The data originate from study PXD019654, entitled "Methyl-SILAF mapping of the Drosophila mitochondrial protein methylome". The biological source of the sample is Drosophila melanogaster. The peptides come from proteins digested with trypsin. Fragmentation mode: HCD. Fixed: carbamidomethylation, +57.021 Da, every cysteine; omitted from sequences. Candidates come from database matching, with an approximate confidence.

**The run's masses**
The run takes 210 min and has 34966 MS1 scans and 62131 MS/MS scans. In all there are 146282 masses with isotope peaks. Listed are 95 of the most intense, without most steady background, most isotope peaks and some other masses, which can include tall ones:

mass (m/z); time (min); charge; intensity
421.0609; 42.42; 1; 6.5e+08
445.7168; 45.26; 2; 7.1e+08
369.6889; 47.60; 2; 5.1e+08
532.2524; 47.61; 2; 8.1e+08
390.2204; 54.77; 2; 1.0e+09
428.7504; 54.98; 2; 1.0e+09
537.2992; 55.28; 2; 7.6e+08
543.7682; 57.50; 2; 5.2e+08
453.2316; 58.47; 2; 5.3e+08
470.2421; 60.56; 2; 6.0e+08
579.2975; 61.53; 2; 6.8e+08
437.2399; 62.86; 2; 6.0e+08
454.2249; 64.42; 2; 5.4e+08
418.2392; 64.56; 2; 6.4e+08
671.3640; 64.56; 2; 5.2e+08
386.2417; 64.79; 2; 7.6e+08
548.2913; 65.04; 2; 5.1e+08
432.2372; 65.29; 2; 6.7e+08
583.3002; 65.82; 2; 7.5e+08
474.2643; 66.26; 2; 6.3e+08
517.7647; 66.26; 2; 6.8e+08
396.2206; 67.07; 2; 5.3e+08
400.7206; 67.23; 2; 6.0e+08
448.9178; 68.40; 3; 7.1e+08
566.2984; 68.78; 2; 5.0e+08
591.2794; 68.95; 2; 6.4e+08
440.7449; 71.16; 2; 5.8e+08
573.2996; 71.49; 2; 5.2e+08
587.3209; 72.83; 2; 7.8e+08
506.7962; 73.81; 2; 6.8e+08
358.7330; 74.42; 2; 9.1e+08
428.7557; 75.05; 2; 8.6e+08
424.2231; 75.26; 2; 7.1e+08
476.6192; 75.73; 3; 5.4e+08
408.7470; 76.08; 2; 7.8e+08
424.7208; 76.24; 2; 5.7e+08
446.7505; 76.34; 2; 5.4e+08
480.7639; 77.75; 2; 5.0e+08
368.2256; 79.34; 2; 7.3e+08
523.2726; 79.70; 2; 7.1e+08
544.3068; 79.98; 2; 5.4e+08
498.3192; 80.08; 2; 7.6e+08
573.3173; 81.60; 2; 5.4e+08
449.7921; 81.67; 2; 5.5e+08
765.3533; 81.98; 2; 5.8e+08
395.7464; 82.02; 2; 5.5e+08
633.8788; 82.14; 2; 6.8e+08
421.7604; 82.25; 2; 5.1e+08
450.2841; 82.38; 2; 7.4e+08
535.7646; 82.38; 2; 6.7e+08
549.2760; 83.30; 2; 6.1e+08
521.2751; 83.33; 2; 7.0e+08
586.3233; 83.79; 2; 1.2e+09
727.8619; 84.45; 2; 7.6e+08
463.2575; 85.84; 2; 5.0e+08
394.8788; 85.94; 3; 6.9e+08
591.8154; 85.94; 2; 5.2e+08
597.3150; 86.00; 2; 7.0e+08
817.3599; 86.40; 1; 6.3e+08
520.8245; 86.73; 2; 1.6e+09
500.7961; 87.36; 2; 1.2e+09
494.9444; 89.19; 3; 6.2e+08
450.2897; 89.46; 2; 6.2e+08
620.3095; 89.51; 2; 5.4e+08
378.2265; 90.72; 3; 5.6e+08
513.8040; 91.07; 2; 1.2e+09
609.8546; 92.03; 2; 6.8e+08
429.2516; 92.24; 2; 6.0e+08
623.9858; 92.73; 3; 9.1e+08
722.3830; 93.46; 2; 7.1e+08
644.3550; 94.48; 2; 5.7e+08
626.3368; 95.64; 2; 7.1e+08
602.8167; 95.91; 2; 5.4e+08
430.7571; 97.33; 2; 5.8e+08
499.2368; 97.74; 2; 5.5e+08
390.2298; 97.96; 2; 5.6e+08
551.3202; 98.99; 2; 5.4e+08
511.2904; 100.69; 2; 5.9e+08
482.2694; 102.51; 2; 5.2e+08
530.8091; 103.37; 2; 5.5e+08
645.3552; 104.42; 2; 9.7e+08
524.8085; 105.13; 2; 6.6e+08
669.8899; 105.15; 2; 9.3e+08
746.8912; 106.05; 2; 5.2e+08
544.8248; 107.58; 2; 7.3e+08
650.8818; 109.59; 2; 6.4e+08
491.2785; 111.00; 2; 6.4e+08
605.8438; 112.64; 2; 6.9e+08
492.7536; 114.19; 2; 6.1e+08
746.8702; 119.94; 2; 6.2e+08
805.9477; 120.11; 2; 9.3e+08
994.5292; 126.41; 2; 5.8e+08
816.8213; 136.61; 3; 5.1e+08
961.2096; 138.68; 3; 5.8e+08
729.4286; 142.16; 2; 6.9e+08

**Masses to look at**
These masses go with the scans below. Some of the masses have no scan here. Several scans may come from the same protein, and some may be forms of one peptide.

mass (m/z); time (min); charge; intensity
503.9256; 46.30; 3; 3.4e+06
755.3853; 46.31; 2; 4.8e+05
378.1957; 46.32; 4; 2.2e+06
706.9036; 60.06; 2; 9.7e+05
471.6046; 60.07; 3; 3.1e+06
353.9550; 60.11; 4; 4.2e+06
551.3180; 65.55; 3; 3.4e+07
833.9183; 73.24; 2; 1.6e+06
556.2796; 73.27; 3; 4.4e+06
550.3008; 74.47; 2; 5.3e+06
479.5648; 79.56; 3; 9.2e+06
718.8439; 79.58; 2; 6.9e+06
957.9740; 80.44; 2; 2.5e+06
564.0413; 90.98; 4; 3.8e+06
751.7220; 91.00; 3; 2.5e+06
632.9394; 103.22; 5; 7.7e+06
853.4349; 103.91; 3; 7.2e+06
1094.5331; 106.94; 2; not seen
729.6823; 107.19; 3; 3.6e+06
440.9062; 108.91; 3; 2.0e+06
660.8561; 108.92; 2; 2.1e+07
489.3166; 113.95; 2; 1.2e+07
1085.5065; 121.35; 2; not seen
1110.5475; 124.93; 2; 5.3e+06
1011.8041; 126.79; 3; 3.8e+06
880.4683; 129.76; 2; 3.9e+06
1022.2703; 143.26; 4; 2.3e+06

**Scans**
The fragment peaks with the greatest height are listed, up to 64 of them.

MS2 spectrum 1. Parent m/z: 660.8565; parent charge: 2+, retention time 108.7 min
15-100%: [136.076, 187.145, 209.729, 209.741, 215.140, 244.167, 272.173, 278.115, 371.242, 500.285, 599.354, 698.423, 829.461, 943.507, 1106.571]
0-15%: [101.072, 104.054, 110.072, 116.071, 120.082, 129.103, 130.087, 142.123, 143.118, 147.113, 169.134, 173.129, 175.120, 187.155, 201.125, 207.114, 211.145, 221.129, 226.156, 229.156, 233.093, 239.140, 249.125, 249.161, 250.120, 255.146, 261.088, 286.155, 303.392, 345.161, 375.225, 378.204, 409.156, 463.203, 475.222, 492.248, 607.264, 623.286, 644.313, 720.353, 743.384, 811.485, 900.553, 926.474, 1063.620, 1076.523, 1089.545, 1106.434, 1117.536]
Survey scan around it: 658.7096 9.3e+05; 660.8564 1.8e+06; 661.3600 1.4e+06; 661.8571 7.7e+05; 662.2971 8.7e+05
Labelled peaks: 175.12 y1+ | 272.17 y2+ | 371.24 y3+ | 500.29 y4+ | 599.35 y5+ | 698.42 y6+ | 829.46 y7+ | 943.51 y8+ | 1106.57 y9+ | 215.14 b2+ | 378.20 b3+ | 492.25 b4+ | 623.29 b5+ | 255.15 y2-NH3+ | 926.47 y8-NH3+ | 1089.55 y9-NH3+ | 475.22 b4-NH3+ | 187.15 a2+ | 250.12 internal YN-CO | 278.12 internal YN | 345.16 internal NMV | 409.16 internal YNM | 104.05 M immonium | 136.08 Y immonium
Match: TIYNMVVEVPR (prob. 99%)

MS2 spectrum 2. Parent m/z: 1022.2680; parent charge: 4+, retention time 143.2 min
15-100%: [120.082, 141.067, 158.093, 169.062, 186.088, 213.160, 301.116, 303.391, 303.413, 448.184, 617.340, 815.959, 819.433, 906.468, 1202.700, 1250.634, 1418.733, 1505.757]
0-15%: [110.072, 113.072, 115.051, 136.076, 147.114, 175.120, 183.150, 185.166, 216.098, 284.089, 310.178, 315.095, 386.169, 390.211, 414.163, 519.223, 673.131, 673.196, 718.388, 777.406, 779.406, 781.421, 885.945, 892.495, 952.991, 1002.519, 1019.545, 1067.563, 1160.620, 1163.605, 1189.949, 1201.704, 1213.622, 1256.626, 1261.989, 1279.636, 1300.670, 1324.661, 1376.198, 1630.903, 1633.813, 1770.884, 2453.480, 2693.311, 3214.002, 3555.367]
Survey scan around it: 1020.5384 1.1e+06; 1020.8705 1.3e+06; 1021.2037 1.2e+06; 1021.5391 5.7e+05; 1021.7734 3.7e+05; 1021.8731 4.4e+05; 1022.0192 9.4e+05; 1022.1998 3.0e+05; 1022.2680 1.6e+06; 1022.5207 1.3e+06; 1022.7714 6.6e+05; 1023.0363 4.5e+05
Labelled peaks: 175.12 y1+ | 390.21 y3+ | 617.34 y5+ | 718.39 y6+ | 819.43 y7+ | 906.47 y8+ | 1019.55 y9+ | 1163.61 y11+ | 1250.63 y12+ | 1418.73 y14+ | 1505.76 y15+ | 1633.81 y16+ | 1770.88 y17+ | 885.95 y17++ | 1279.64 y23++ | 1261.99 y34+++ | 186.09 b2+ | 301.12 b3+ | 448.18 b4+ | 519.22 b5+ | 1002.52 y9-NH3+ | 169.06 b2-NH3+ | 284.09 b3-NH3+ | 1324.66 b23-H2O++ | 158.09 a2+ | 185.17 internal LV-CO | 213.16 internal LV | 216.10 internal NT | 110.07 H immonium | 120.08 F immonium
Match: NADFANTIIAETHKFWQNLVHQSPASGSISTTNITNR at M+2 (prob. 85%); else NADFAN[+0.9840]TIIAETHKFWQNLVHQSPASGSISTTNITNR at M+1 (prob. 10%)
A deamidated peptide is hard to tell from a heavier isotope of the unmodified one.

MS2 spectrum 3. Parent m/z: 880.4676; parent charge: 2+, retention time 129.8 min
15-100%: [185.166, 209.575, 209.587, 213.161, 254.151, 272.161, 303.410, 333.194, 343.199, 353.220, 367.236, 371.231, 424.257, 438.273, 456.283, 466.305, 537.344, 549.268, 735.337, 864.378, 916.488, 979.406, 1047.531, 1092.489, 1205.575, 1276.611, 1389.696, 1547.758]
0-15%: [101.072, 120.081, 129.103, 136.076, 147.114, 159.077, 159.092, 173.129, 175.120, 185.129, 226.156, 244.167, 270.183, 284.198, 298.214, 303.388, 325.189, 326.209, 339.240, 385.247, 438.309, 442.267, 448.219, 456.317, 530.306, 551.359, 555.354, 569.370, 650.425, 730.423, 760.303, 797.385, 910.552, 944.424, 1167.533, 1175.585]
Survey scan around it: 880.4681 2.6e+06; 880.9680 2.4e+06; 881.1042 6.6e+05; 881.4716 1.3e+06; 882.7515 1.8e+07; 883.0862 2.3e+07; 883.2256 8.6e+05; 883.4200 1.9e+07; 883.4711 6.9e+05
Labelled peaks: 147.11 y1+ | 333.19 y2+ | 448.22 y3+ | 549.27 y4+ | 735.34 y6+ | 864.38 y7+ | 979.41 y8+ | 1092.49 y9+ | 1205.58 y10+ | 1276.61 y11+ | 1389.70 y12+ | 1547.76 y14+ | 213.16 b2+ | 270.18 b3+ | 371.23 b4+ | 555.35 b6+ | 129.10 y1-H2O+ | 353.22 b4-H2O+ | 466.31 b5-H2O+ | 537.34 b6-H2O+ | 650.43 b7-H2O+ | 185.17 a2+ | 159.08 internal GT | 185.13 internal IA | 254.15 internal LGT-H2O | 272.16 internal LGT | 298.21 internal IAL | 343.20 internal GTIA | 385.25 internal LGTI | 159.09 W immonium
Match: VLGTIALIDEGETDWK (prob. 99%)

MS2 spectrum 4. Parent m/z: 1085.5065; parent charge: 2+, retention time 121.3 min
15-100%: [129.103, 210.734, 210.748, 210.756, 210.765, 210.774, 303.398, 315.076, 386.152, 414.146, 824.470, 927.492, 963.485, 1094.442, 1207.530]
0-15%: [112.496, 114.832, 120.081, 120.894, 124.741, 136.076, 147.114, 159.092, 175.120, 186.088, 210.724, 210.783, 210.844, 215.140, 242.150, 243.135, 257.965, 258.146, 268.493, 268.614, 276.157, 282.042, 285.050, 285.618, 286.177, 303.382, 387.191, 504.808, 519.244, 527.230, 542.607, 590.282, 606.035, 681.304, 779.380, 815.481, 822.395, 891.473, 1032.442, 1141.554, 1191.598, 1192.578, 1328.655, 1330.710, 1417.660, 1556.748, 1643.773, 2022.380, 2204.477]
Labelled peaks: 147.11 y1+ | 276.16 y2+ | 519.24 y4+ | 590.28 y5+ | 963.49 y8+ | 1191.60 y10+ | 1328.66 y11+ | 1556.75 y13+ | 1643.77 y14+ | 822.40 y14++ | 315.08 b3+ | 414.15 b4+ | 527.23 b5+ | 1094.44 b10+ | 1207.53 b11+ | 1417.66 b13+ | 129.10 y1-H2O+ | 258.15 y2-H2O+ | 387.19 y3-H2O+ | 386.15 a4+ | 136.08 Y immonium
Match: CGN[-17.0265]VISPMHDIPLYANEEK (prob. 75%); else other (prob. 25%)

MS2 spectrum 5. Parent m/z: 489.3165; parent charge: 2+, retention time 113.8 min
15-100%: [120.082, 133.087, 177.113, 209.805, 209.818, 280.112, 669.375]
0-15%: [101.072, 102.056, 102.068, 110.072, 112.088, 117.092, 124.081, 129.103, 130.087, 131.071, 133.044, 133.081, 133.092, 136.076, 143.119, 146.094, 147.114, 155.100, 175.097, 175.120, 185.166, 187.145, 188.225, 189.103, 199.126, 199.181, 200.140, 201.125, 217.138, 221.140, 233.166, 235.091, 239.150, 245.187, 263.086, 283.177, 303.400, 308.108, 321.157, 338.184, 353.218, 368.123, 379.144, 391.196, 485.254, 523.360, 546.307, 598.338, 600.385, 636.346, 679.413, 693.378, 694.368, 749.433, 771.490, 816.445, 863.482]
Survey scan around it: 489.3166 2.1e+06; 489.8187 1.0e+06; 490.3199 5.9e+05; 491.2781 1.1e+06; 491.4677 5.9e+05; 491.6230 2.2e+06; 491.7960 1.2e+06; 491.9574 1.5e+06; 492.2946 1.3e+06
Labelled peaks: -
Match: unidentified

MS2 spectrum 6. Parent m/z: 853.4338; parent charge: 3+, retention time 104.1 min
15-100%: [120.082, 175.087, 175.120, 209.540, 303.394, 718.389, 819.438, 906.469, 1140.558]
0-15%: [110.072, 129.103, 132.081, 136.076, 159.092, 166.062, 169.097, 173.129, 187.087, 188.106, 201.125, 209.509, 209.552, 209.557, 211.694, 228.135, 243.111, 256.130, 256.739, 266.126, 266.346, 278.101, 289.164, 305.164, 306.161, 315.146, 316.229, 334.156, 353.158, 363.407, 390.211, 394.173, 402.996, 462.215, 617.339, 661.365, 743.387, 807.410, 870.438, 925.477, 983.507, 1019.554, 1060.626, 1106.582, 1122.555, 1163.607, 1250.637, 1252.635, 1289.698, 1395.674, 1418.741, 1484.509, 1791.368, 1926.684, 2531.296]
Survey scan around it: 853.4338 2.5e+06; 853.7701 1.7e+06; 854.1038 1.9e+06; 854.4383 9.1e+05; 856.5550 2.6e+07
Labelled peaks: 175.12 y1+ | 289.16 y2+ | 390.21 y3+ | 617.34 y5+ | 718.39 y6+ | 819.44 y7+ | 906.47 y8+ | 1019.55 y9+ | 1106.58 y10+ | 1163.61 y11+ | 1250.64 y12+ | 1418.74 y14+ | 334.16 b2+ | 462.22 b3+ | 925.48 b7+ | 1140.56 b9+ | 1395.67 b12+ | 870.44 b16++ | 983.51 y19-NH3++ | 1122.56 b9-H2O+ | 306.16 a2+ | 169.10 internal PA | 173.13 internal SI-CO | 201.13 internal SI | 228.14 internal NL | 243.11 internal QN | 256.13 internal SPA | 266.13 internal HQ | 315.15 internal WQ | 353.16 internal HQS | 110.07 H immonium | 120.08 F immonium | 159.09 W immonium
Match: FWQNLVHQSPASGSISTTNITNR (prob. 99%)

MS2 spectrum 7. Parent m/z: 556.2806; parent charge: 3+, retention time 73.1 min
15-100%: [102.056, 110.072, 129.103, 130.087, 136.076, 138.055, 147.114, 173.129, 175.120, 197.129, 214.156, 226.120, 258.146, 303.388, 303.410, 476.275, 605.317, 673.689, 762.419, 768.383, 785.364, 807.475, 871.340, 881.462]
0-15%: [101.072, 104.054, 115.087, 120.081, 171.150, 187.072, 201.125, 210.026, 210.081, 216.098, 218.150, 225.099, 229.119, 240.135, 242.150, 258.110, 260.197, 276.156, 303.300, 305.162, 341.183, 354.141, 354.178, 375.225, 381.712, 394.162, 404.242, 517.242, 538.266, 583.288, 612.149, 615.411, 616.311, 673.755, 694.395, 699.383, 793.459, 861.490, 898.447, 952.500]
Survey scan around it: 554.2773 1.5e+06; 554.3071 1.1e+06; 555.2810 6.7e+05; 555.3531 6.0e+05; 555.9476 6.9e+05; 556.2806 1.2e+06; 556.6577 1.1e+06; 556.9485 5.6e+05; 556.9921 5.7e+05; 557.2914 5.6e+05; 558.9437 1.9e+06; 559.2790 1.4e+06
Labelled peaks: 147.11 y1+ | 276.16 y2+ | 375.23 y3+ | 476.28 y4+ | 605.32 y5+ | 768.38 y6+ | 881.46 y7+ | 952.50 y8+ | 583.29 b5+ | 785.36 b7+ | 898.45 b8+ | 129.10 y1-H2O+ | 130.09 y1-NH3+ | 258.15 y2-H2O+ | 354.14 internal SHE | 394.16 internal YET | 102.06 E immonium | 104.05 M immonium | 110.07 H immonium | 136.08 Y immonium
Match: TKSHEMALYETVEK at M+1 (prob. 99%)

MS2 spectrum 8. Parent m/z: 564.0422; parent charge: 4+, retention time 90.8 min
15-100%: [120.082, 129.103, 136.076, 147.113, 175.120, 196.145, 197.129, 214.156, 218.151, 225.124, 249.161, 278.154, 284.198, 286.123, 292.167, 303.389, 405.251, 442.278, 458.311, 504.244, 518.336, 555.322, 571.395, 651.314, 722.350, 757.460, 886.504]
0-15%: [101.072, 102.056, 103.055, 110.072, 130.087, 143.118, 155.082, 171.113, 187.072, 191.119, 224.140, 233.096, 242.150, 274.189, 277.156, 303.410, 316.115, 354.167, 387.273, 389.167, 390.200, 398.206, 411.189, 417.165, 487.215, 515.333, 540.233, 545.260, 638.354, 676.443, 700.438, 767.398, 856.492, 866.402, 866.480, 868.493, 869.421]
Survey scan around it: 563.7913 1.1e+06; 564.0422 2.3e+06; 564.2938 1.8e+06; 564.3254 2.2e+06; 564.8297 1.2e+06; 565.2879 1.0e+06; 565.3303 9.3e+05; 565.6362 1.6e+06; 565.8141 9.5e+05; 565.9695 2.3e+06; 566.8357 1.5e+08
Labelled peaks: 147.11 y1+ | 218.15 y2+ | 390.20 y4+ | 504.24 y5+ | 651.31 y6+ | 722.35 y7+ | 869.42 y8+ | 277.16 b2+ | 405.25 b3+ | 518.34 b4+ | 129.10 y1-H2O+ | 130.09 y1-NH3+ | 487.22 y5-NH3+ | 249.16 a2+ | 398.21 internal PDGK | 101.07 Q immonium | 102.06 E immonium | 120.08 F immonium | 136.08 Y immonium
Match: IYKIPDGKPENQFAFNGDAK at M+1 (prob. 95%)

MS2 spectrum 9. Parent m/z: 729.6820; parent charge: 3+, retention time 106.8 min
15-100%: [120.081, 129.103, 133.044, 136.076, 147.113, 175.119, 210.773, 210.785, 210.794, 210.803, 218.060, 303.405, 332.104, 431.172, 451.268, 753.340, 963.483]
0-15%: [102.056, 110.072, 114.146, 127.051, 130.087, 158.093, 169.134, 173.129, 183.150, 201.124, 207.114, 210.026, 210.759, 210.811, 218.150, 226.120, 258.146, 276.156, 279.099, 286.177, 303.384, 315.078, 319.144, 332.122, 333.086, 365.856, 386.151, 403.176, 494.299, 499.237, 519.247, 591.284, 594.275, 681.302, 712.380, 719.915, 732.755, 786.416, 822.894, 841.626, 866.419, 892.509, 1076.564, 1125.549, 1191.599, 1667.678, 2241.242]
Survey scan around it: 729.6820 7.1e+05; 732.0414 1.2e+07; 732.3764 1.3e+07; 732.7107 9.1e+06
Labelled peaks: 147.11 y1+ | 276.16 y2+ | 519.25 y4+ | 753.34 y6+ | 866.42 y7+ | 963.48 y8+ | 1076.56 y9+ | 1191.60 y10+ | 218.06 b2+ | 332.10 b3+ | 431.17 b4+ | 129.10 y1-H2O+ | 130.09 y1-NH3+ | 258.15 y2-H2O+ | 315.08 b3-NH3+ | 133.04 a1+ | 403.18 a4+ | 594.28 internal PMHDI | 102.06 E immonium | 110.07 H immonium | 136.08 Y immonium
Match: CGNVISPMHDIPLYANEEK (prob. 99%)

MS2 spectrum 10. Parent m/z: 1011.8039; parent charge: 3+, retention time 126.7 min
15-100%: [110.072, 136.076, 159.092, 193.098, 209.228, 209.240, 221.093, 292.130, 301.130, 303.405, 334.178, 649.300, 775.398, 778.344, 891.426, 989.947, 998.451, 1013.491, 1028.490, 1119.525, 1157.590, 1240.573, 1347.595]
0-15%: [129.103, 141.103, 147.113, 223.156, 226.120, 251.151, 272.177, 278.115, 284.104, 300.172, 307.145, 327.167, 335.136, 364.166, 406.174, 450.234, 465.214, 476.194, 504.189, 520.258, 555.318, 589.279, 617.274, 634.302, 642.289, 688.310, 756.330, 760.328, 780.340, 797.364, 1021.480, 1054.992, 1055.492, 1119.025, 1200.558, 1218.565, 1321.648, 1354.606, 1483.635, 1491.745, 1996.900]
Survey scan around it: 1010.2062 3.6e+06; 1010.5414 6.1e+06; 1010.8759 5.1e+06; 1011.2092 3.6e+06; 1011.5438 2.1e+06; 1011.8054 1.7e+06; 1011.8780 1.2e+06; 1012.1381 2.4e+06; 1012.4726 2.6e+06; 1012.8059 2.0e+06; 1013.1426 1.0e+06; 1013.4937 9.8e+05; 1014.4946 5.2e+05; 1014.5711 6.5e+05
Labelled peaks: 147.11 y1+ | 307.15 y2+ | 364.17 y3+ | 465.21 y4+ | 649.30 y6+ | 778.34 y7+ | 891.43 y8+ | 1028.49 y9+ | 1240.57 y11+ | 1354.61 y12+ | 998.45 y17++ | 1054.99 y18++ | 1119.03 y20++ | 1200.56 y21++ | 221.09 b2+ | 334.18 b3+ | 520.26 b4+ | 634.30 b5+ | 797.36 b6+ | 129.10 y1-H2O+ | 760.33 y7-H2O+ | 989.95 y17-NH3++ | 617.27 b5-NH3+ | 780.34 b6-NH3+ | 1021.48 b9-NH3+ | 1119.53 b19-H2O++ | 193.10 a2+ | 223.16 internal HI-CO | 226.12 internal PQ | 251.15 internal HI | 272.18 internal IW-CO | 278.12 internal NY | 292.13 internal YGA | 300.17 internal IW | 301.13 internal WN | 327.17 internal PQT | 335.14 internal NYG | 406.17 internal NYGA | 642.29 internal PQTWE | 756.33 internal PQTWEN | 110.07 H immonium | 136.08 Y immonium | 159.09 W immonium | 1055.49 y18++ isotope
Match: GYIWNYGALPQTWENPDHIEPSTGCK (prob. 99%)

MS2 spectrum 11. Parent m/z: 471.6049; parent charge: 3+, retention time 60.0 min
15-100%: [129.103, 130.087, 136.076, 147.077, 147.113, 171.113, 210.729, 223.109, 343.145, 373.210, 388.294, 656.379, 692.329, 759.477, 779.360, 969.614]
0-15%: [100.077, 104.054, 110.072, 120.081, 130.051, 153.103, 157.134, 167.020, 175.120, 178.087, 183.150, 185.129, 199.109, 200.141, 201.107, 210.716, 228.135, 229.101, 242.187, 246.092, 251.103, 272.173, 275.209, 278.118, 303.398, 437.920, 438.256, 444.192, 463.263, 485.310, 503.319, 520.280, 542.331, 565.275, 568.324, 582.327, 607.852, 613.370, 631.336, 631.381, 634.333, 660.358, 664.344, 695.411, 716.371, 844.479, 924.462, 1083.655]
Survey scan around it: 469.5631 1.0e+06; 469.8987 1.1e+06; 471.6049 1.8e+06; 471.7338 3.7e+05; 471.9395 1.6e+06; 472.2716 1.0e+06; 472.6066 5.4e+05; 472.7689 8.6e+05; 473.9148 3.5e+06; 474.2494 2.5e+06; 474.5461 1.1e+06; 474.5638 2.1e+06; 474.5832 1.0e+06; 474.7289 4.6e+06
Labelled peaks: 147.11 y1+ | 275.21 y2+ | 388.29 y3+ | 503.32 y4+ | 631.38 y5+ | 759.48 y6+ | 969.61 y8+ | 485.31 y8++ | 1083.66 y9+ | 542.33 y9++ | 607.85 y10++ | 656.38 y11++ | 437.92 y11+++ | 199.11 b2+ | 444.19 b4+ | 129.10 y1-H2O+ | 130.09 y1-NH3+ | 613.37 y5-H2O+ | 171.11 a2+ | 343.15 internal PMN | 582.33 internal PIKQD | 695.41 internal PIKQDI | 104.05 M immonium | 438.26 y11+++ isotope
Match: TPMNPIKQDIKK (prob. 99%)

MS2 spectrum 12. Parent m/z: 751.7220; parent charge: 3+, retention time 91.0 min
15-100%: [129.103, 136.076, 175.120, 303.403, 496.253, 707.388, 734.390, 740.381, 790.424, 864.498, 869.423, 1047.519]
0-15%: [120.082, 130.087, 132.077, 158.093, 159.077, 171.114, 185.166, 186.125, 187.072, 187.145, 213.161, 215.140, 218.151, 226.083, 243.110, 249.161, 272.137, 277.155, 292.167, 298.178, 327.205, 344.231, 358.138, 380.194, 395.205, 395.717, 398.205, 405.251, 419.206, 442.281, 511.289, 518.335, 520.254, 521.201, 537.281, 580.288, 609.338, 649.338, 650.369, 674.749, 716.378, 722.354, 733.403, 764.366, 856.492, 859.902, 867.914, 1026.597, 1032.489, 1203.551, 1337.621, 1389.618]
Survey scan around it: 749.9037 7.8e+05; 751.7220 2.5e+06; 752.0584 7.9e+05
Labelled peaks: 218.15 y2+ | 722.35 y7+ | 869.42 y8+ | 1337.62 y12+ | 867.91 y16++ | 277.16 b2+ | 405.25 b3+ | 518.34 b4+ | 129.10 y1-H2O+ | 130.09 y1-NH3+ | 249.16 a2+ | 120.08 F immonium | 136.08 Y immonium
Match: IYKIPDGKPENQFAFNGDAK at M+1 (prob. 90%)

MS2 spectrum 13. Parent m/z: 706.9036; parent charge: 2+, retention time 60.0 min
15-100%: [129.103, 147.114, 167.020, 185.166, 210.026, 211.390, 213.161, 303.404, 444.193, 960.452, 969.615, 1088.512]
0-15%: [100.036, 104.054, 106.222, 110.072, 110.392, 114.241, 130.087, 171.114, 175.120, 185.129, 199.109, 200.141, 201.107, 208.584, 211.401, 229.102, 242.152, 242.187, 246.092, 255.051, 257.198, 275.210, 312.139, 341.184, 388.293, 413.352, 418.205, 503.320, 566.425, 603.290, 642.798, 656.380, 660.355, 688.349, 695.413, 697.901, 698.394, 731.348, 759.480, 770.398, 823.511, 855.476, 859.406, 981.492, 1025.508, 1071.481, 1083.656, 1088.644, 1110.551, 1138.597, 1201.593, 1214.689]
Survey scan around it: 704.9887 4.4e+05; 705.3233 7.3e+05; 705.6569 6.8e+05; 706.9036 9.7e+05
Same neutral mass as scan 11, in a different charge state and at about the same time. Recurring here: that scan's y1+, y2+, y3+, y4+, y6+, y8+, y9+ and y11++.
Labelled peaks: 147.11 y1+ | 275.21 y2+ | 388.29 y3+ | 503.32 y4+ | 759.48 y6+ | 969.62 y8+ | 1083.66 y9+ | 1214.69 y10+ | 656.38 y11++ | 199.11 b2+ | 444.19 b4+ | 1025.51 b9+ | 1138.60 b10+ | 129.10 y1-H2O+ | 130.09 y1-NH3+ | 257.20 y2-H2O+ | 312.14 b3-H2O+ | 171.11 a2+ | 697.90 parent-H2O++ | 698.39 parent-NH3++ | 695.41 internal PIKQDI | 104.05 M immonium
Match: TPMNPIKQDIKK (prob. 99%)
Probably mixed in: VLLQTQQGQGGER [z=2] - 175.12 y1+ | 213.16 b2+ | 418.21 y4+ | 603.29 y6+ | 731.35 y7+ | 859.41 y8+ | 960.45 y9+ | 1088.51 y10+ | 1201.59 y11+

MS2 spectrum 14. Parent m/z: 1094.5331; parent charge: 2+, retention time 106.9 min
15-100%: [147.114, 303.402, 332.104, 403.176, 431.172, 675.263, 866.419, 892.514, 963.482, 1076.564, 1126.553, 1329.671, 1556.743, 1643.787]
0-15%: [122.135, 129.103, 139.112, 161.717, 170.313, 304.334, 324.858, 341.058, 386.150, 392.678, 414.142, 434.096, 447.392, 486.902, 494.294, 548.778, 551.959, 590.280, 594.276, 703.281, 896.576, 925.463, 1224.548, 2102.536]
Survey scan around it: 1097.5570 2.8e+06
Labelled peaks: 147.11 y1+ | 590.28 y5+ | 866.42 y7+ | 963.48 y8+ | 1076.56 y9+ | 1556.74 y13+ | 1643.79 y14+ | 332.10 b3+ | 431.17 b4+ | 1224.55 b11+ | 129.10 y1-H2O+ | 414.14 b4-NH3+ | 403.18 a4+ | 594.28 internal PMHDI
Match: CGNVISPMHDIPLYANEEK at M+1 (prob. 90%)

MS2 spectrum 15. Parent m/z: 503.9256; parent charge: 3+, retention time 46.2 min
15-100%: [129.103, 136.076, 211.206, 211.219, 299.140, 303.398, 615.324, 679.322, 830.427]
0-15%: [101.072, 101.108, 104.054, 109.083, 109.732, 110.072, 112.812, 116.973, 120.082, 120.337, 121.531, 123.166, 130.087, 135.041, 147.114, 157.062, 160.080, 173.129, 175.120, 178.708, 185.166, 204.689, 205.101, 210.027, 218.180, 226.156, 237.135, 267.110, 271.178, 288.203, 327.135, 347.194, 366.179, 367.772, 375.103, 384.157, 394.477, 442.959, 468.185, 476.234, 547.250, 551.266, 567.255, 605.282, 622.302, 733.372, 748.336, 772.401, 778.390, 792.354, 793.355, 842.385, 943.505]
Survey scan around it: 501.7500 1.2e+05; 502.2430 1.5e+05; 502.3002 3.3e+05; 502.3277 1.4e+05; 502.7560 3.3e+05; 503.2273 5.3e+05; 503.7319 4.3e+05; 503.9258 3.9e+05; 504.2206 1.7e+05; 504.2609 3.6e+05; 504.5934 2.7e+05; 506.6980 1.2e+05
Labelled peaks: 147.11 y1+ | 347.19 y3+ | 476.23 y4+ | 605.28 y5+ | 733.37 y6+ | 830.43 y7+ | 943.51 y8+ | 468.19 b4+ | 567.26 b5+ | 129.10 y1-H2O+ | 130.09 y1-NH3+ | 101.11 K immonium | 110.07 H immonium
Match: NSEHVIPKEEAEK (prob. 90%)

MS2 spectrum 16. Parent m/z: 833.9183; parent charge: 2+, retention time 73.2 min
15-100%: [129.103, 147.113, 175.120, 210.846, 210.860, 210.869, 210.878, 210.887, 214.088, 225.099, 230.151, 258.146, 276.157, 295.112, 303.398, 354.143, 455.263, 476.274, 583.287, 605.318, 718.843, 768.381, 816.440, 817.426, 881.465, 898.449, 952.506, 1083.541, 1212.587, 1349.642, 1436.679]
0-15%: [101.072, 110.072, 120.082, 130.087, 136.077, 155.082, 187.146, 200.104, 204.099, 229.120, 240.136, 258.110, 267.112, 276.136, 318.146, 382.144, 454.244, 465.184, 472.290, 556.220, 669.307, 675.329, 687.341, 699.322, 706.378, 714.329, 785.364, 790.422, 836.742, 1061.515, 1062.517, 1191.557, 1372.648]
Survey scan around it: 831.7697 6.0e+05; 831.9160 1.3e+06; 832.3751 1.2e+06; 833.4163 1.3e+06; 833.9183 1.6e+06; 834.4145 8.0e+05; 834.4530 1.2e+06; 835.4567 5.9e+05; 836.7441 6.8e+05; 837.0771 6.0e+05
Labelled peaks: 147.11 y1+ | 276.16 y2+ | 476.27 y4+ | 605.32 y5+ | 768.38 y6+ | 881.47 y7+ | 952.51 y8+ | 1083.54 y9+ | 1212.59 y10+ | 1349.64 y11+ | 675.33 y11++ | 1436.68 y12+ | 718.84 y12++ | 230.15 b2+ | 454.24 b4+ | 583.29 b5+ | 714.33 b6+ | 785.36 b7+ | 898.45 b8+ | 1061.52 b9+ | 129.10 y1-H2O+ | 130.09 y1-NH3+ | 258.15 y2-H2O+ | 354.14 internal SHE | 110.07 H immonium | 136.08 Y immonium | 1062.52 b9+ isotope
Match: TKSHEMALYETVEK at M+1 (prob. 99%)

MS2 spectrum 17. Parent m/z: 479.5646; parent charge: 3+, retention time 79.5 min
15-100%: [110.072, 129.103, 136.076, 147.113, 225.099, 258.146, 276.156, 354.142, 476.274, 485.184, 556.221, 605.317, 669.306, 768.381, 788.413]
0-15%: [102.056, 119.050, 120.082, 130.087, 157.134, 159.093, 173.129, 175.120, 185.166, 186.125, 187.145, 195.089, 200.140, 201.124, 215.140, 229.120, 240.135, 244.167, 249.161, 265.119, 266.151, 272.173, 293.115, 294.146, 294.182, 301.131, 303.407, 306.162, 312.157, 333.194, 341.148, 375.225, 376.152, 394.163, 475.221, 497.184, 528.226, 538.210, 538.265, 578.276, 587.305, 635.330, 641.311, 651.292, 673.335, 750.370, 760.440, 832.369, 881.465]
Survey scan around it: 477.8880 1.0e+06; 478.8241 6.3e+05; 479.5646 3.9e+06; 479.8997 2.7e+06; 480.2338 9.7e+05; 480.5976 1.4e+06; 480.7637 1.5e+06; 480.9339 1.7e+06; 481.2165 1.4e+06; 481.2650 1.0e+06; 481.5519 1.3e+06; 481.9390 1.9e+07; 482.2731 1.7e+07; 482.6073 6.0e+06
Labelled peaks: 147.11 y1+ | 276.16 y2+ | 375.23 y3+ | 476.27 y4+ | 605.32 y5+ | 768.38 y6+ | 881.47 y7+ | 225.10 b2+ | 354.14 b3+ | 485.18 b4+ | 556.22 b5+ | 669.31 b6+ | 832.37 b7+ | 129.10 y1-H2O+ | 130.09 y1-NH3+ | 258.15 y2-H2O+ | 587.31 y5-H2O+ | 750.37 y6-H2O+ | 538.21 b5-H2O+ | 651.29 b6-H2O+ | 528.23 a5+ | 641.31 a6+ | 173.13 internal TV-CO | 201.12 internal TV | 229.12 internal VE | 265.12 internal YE-CO | 293.12 internal YE | 376.15 internal YET-H2O | 394.16 internal YET | 102.06 E immonium | 110.07 H immonium | 136.08 Y immonium
Match: SHEMALYETVEK (prob. 99%)

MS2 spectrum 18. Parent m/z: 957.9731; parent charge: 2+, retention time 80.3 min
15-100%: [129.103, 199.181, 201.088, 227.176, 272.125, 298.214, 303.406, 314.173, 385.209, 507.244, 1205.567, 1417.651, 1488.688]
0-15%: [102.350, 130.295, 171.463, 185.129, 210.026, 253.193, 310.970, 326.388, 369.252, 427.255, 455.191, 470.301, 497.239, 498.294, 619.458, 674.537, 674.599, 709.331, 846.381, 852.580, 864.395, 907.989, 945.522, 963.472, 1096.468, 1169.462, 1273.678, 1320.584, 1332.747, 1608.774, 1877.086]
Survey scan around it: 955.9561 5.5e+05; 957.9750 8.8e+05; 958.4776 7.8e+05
Labelled peaks: 507.24 y5+ | 864.40 y8+ | 963.47 y9+ | 1205.57 y12+ | 1320.58 y13+ | 1417.65 y14+ | 709.33 y14++ | 1488.69 y15+ | 227.18 b2+ | 298.21 b3+ | 427.26 b4+ | 498.29 b5+ | 129.10 y1-H2O+ | 846.38 y8-H2O+ | 199.18 a2+ | 470.30 a5+ | 185.13 internal LA | 201.09 internal AE | 272.13 internal AEA | 314.17 internal LAE | 385.21 internal LAEA | 455.19 internal PDGGQ
Match: ILAEAPDGGQVEEVSDTGK (prob. 99%)

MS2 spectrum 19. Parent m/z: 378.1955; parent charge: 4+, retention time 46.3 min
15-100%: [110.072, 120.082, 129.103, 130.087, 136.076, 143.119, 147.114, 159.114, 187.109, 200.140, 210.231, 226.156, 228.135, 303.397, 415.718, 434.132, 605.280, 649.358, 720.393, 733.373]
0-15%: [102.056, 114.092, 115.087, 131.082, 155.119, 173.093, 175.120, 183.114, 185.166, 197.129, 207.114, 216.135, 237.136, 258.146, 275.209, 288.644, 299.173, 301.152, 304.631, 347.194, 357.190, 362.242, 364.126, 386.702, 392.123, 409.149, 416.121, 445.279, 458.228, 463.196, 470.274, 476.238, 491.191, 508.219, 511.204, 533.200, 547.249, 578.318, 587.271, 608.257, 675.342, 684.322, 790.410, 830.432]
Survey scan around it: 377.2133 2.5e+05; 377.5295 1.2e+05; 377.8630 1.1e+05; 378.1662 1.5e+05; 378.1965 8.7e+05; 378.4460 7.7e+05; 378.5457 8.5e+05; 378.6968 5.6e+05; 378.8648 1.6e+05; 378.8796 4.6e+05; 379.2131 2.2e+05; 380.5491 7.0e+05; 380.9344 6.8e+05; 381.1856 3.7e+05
The same neutral mass as scan 15, at another charge and at about the same time. Shared peaks include that scan's y1+, y3+, y4+, y5+, y6+ and y7+.
Labelled peaks: 147.11 y1+ | 347.19 y3+ | 476.24 y4+ | 605.28 y5+ | 733.37 y6+ | 830.43 y7+ | 415.72 y7++ | 129.10 y1-H2O+ | 130.09 y1-NH3+ | 258.15 y2-H2O+ | 458.23 y4-H2O+ | 587.27 y5-H2O+ | 684.32 internal PKEEAE | 102.06 E immonium | 110.07 H immonium
Match: NSEHVIPKEEAEK (prob. 99%)

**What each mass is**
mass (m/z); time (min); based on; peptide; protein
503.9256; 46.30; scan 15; NSEHVIPKEEAEK; Nurf-38
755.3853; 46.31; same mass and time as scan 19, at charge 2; NSEHVIPKEEAEK; Nurf-38
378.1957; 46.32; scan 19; NSEHVIPKEEAEK; Nurf-38
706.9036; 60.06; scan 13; TPMNPIKQDIKK; Nurf-38
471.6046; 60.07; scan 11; TPMNPIKQDIKK; Nurf-38
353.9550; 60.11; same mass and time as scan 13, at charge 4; TPMNPIKQDIKK; Nurf-38
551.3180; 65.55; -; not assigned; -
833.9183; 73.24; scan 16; TKSHEMALYETVEK at M+1; Nurf-38
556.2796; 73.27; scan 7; TKSHEMALYETVEK at M+1; Nurf-38
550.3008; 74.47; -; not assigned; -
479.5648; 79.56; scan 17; SHEMALYETVEK; Nurf-38
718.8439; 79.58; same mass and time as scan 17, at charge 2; SHEMALYETVEK; Nurf-38
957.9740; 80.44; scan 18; ILAEAPDGGQVEEVSDTGK; a variant or close relative of Nurf-38
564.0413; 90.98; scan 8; IYKIPDGKPENQFAFNGDAK at M+1; Nurf-38
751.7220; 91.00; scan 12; IYKIPDGKPENQFAFNGDAK at M+1; Nurf-38
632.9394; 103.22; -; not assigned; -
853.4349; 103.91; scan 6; FWQNLVHQSPASGSISTTNITNR; Nurf-38
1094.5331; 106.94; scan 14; CGNVISPMHDIPLYANEEK at M+1; Nurf-38
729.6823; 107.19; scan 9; CGNVISPMHDIPLYANEEK; Nurf-38
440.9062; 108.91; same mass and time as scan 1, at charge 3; TIYNMVVEVPR; Nurf-38
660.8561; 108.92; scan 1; TIYNMVVEVPR; Nurf-38
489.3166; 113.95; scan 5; not assigned; -
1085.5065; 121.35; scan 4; CGN[-17.0265]VISPMHDIPLYANEEK (uncertain); Nurf-38, if the peptide is right
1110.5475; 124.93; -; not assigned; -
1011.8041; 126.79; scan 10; GYIWNYGALPQTWENPDHIEPSTGCK; Nurf-38
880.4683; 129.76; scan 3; VLGTIALIDEGETDWK; Nurf-38
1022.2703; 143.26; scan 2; NADFANTIIAETHKFWQNLVHQSPASGSISTTNITNR at M+2; Nurf-38

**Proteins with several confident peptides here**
- Scans 1, 2, 3, 6, 7, 8, 9, 10, 11, 12, 13, 14, 15, 16, 17, 18 and 19: 12 peptides of Inorganic pyrophosphatase (Nurf-38, O77460) or of its close relatives. Scan 4 may belong here too.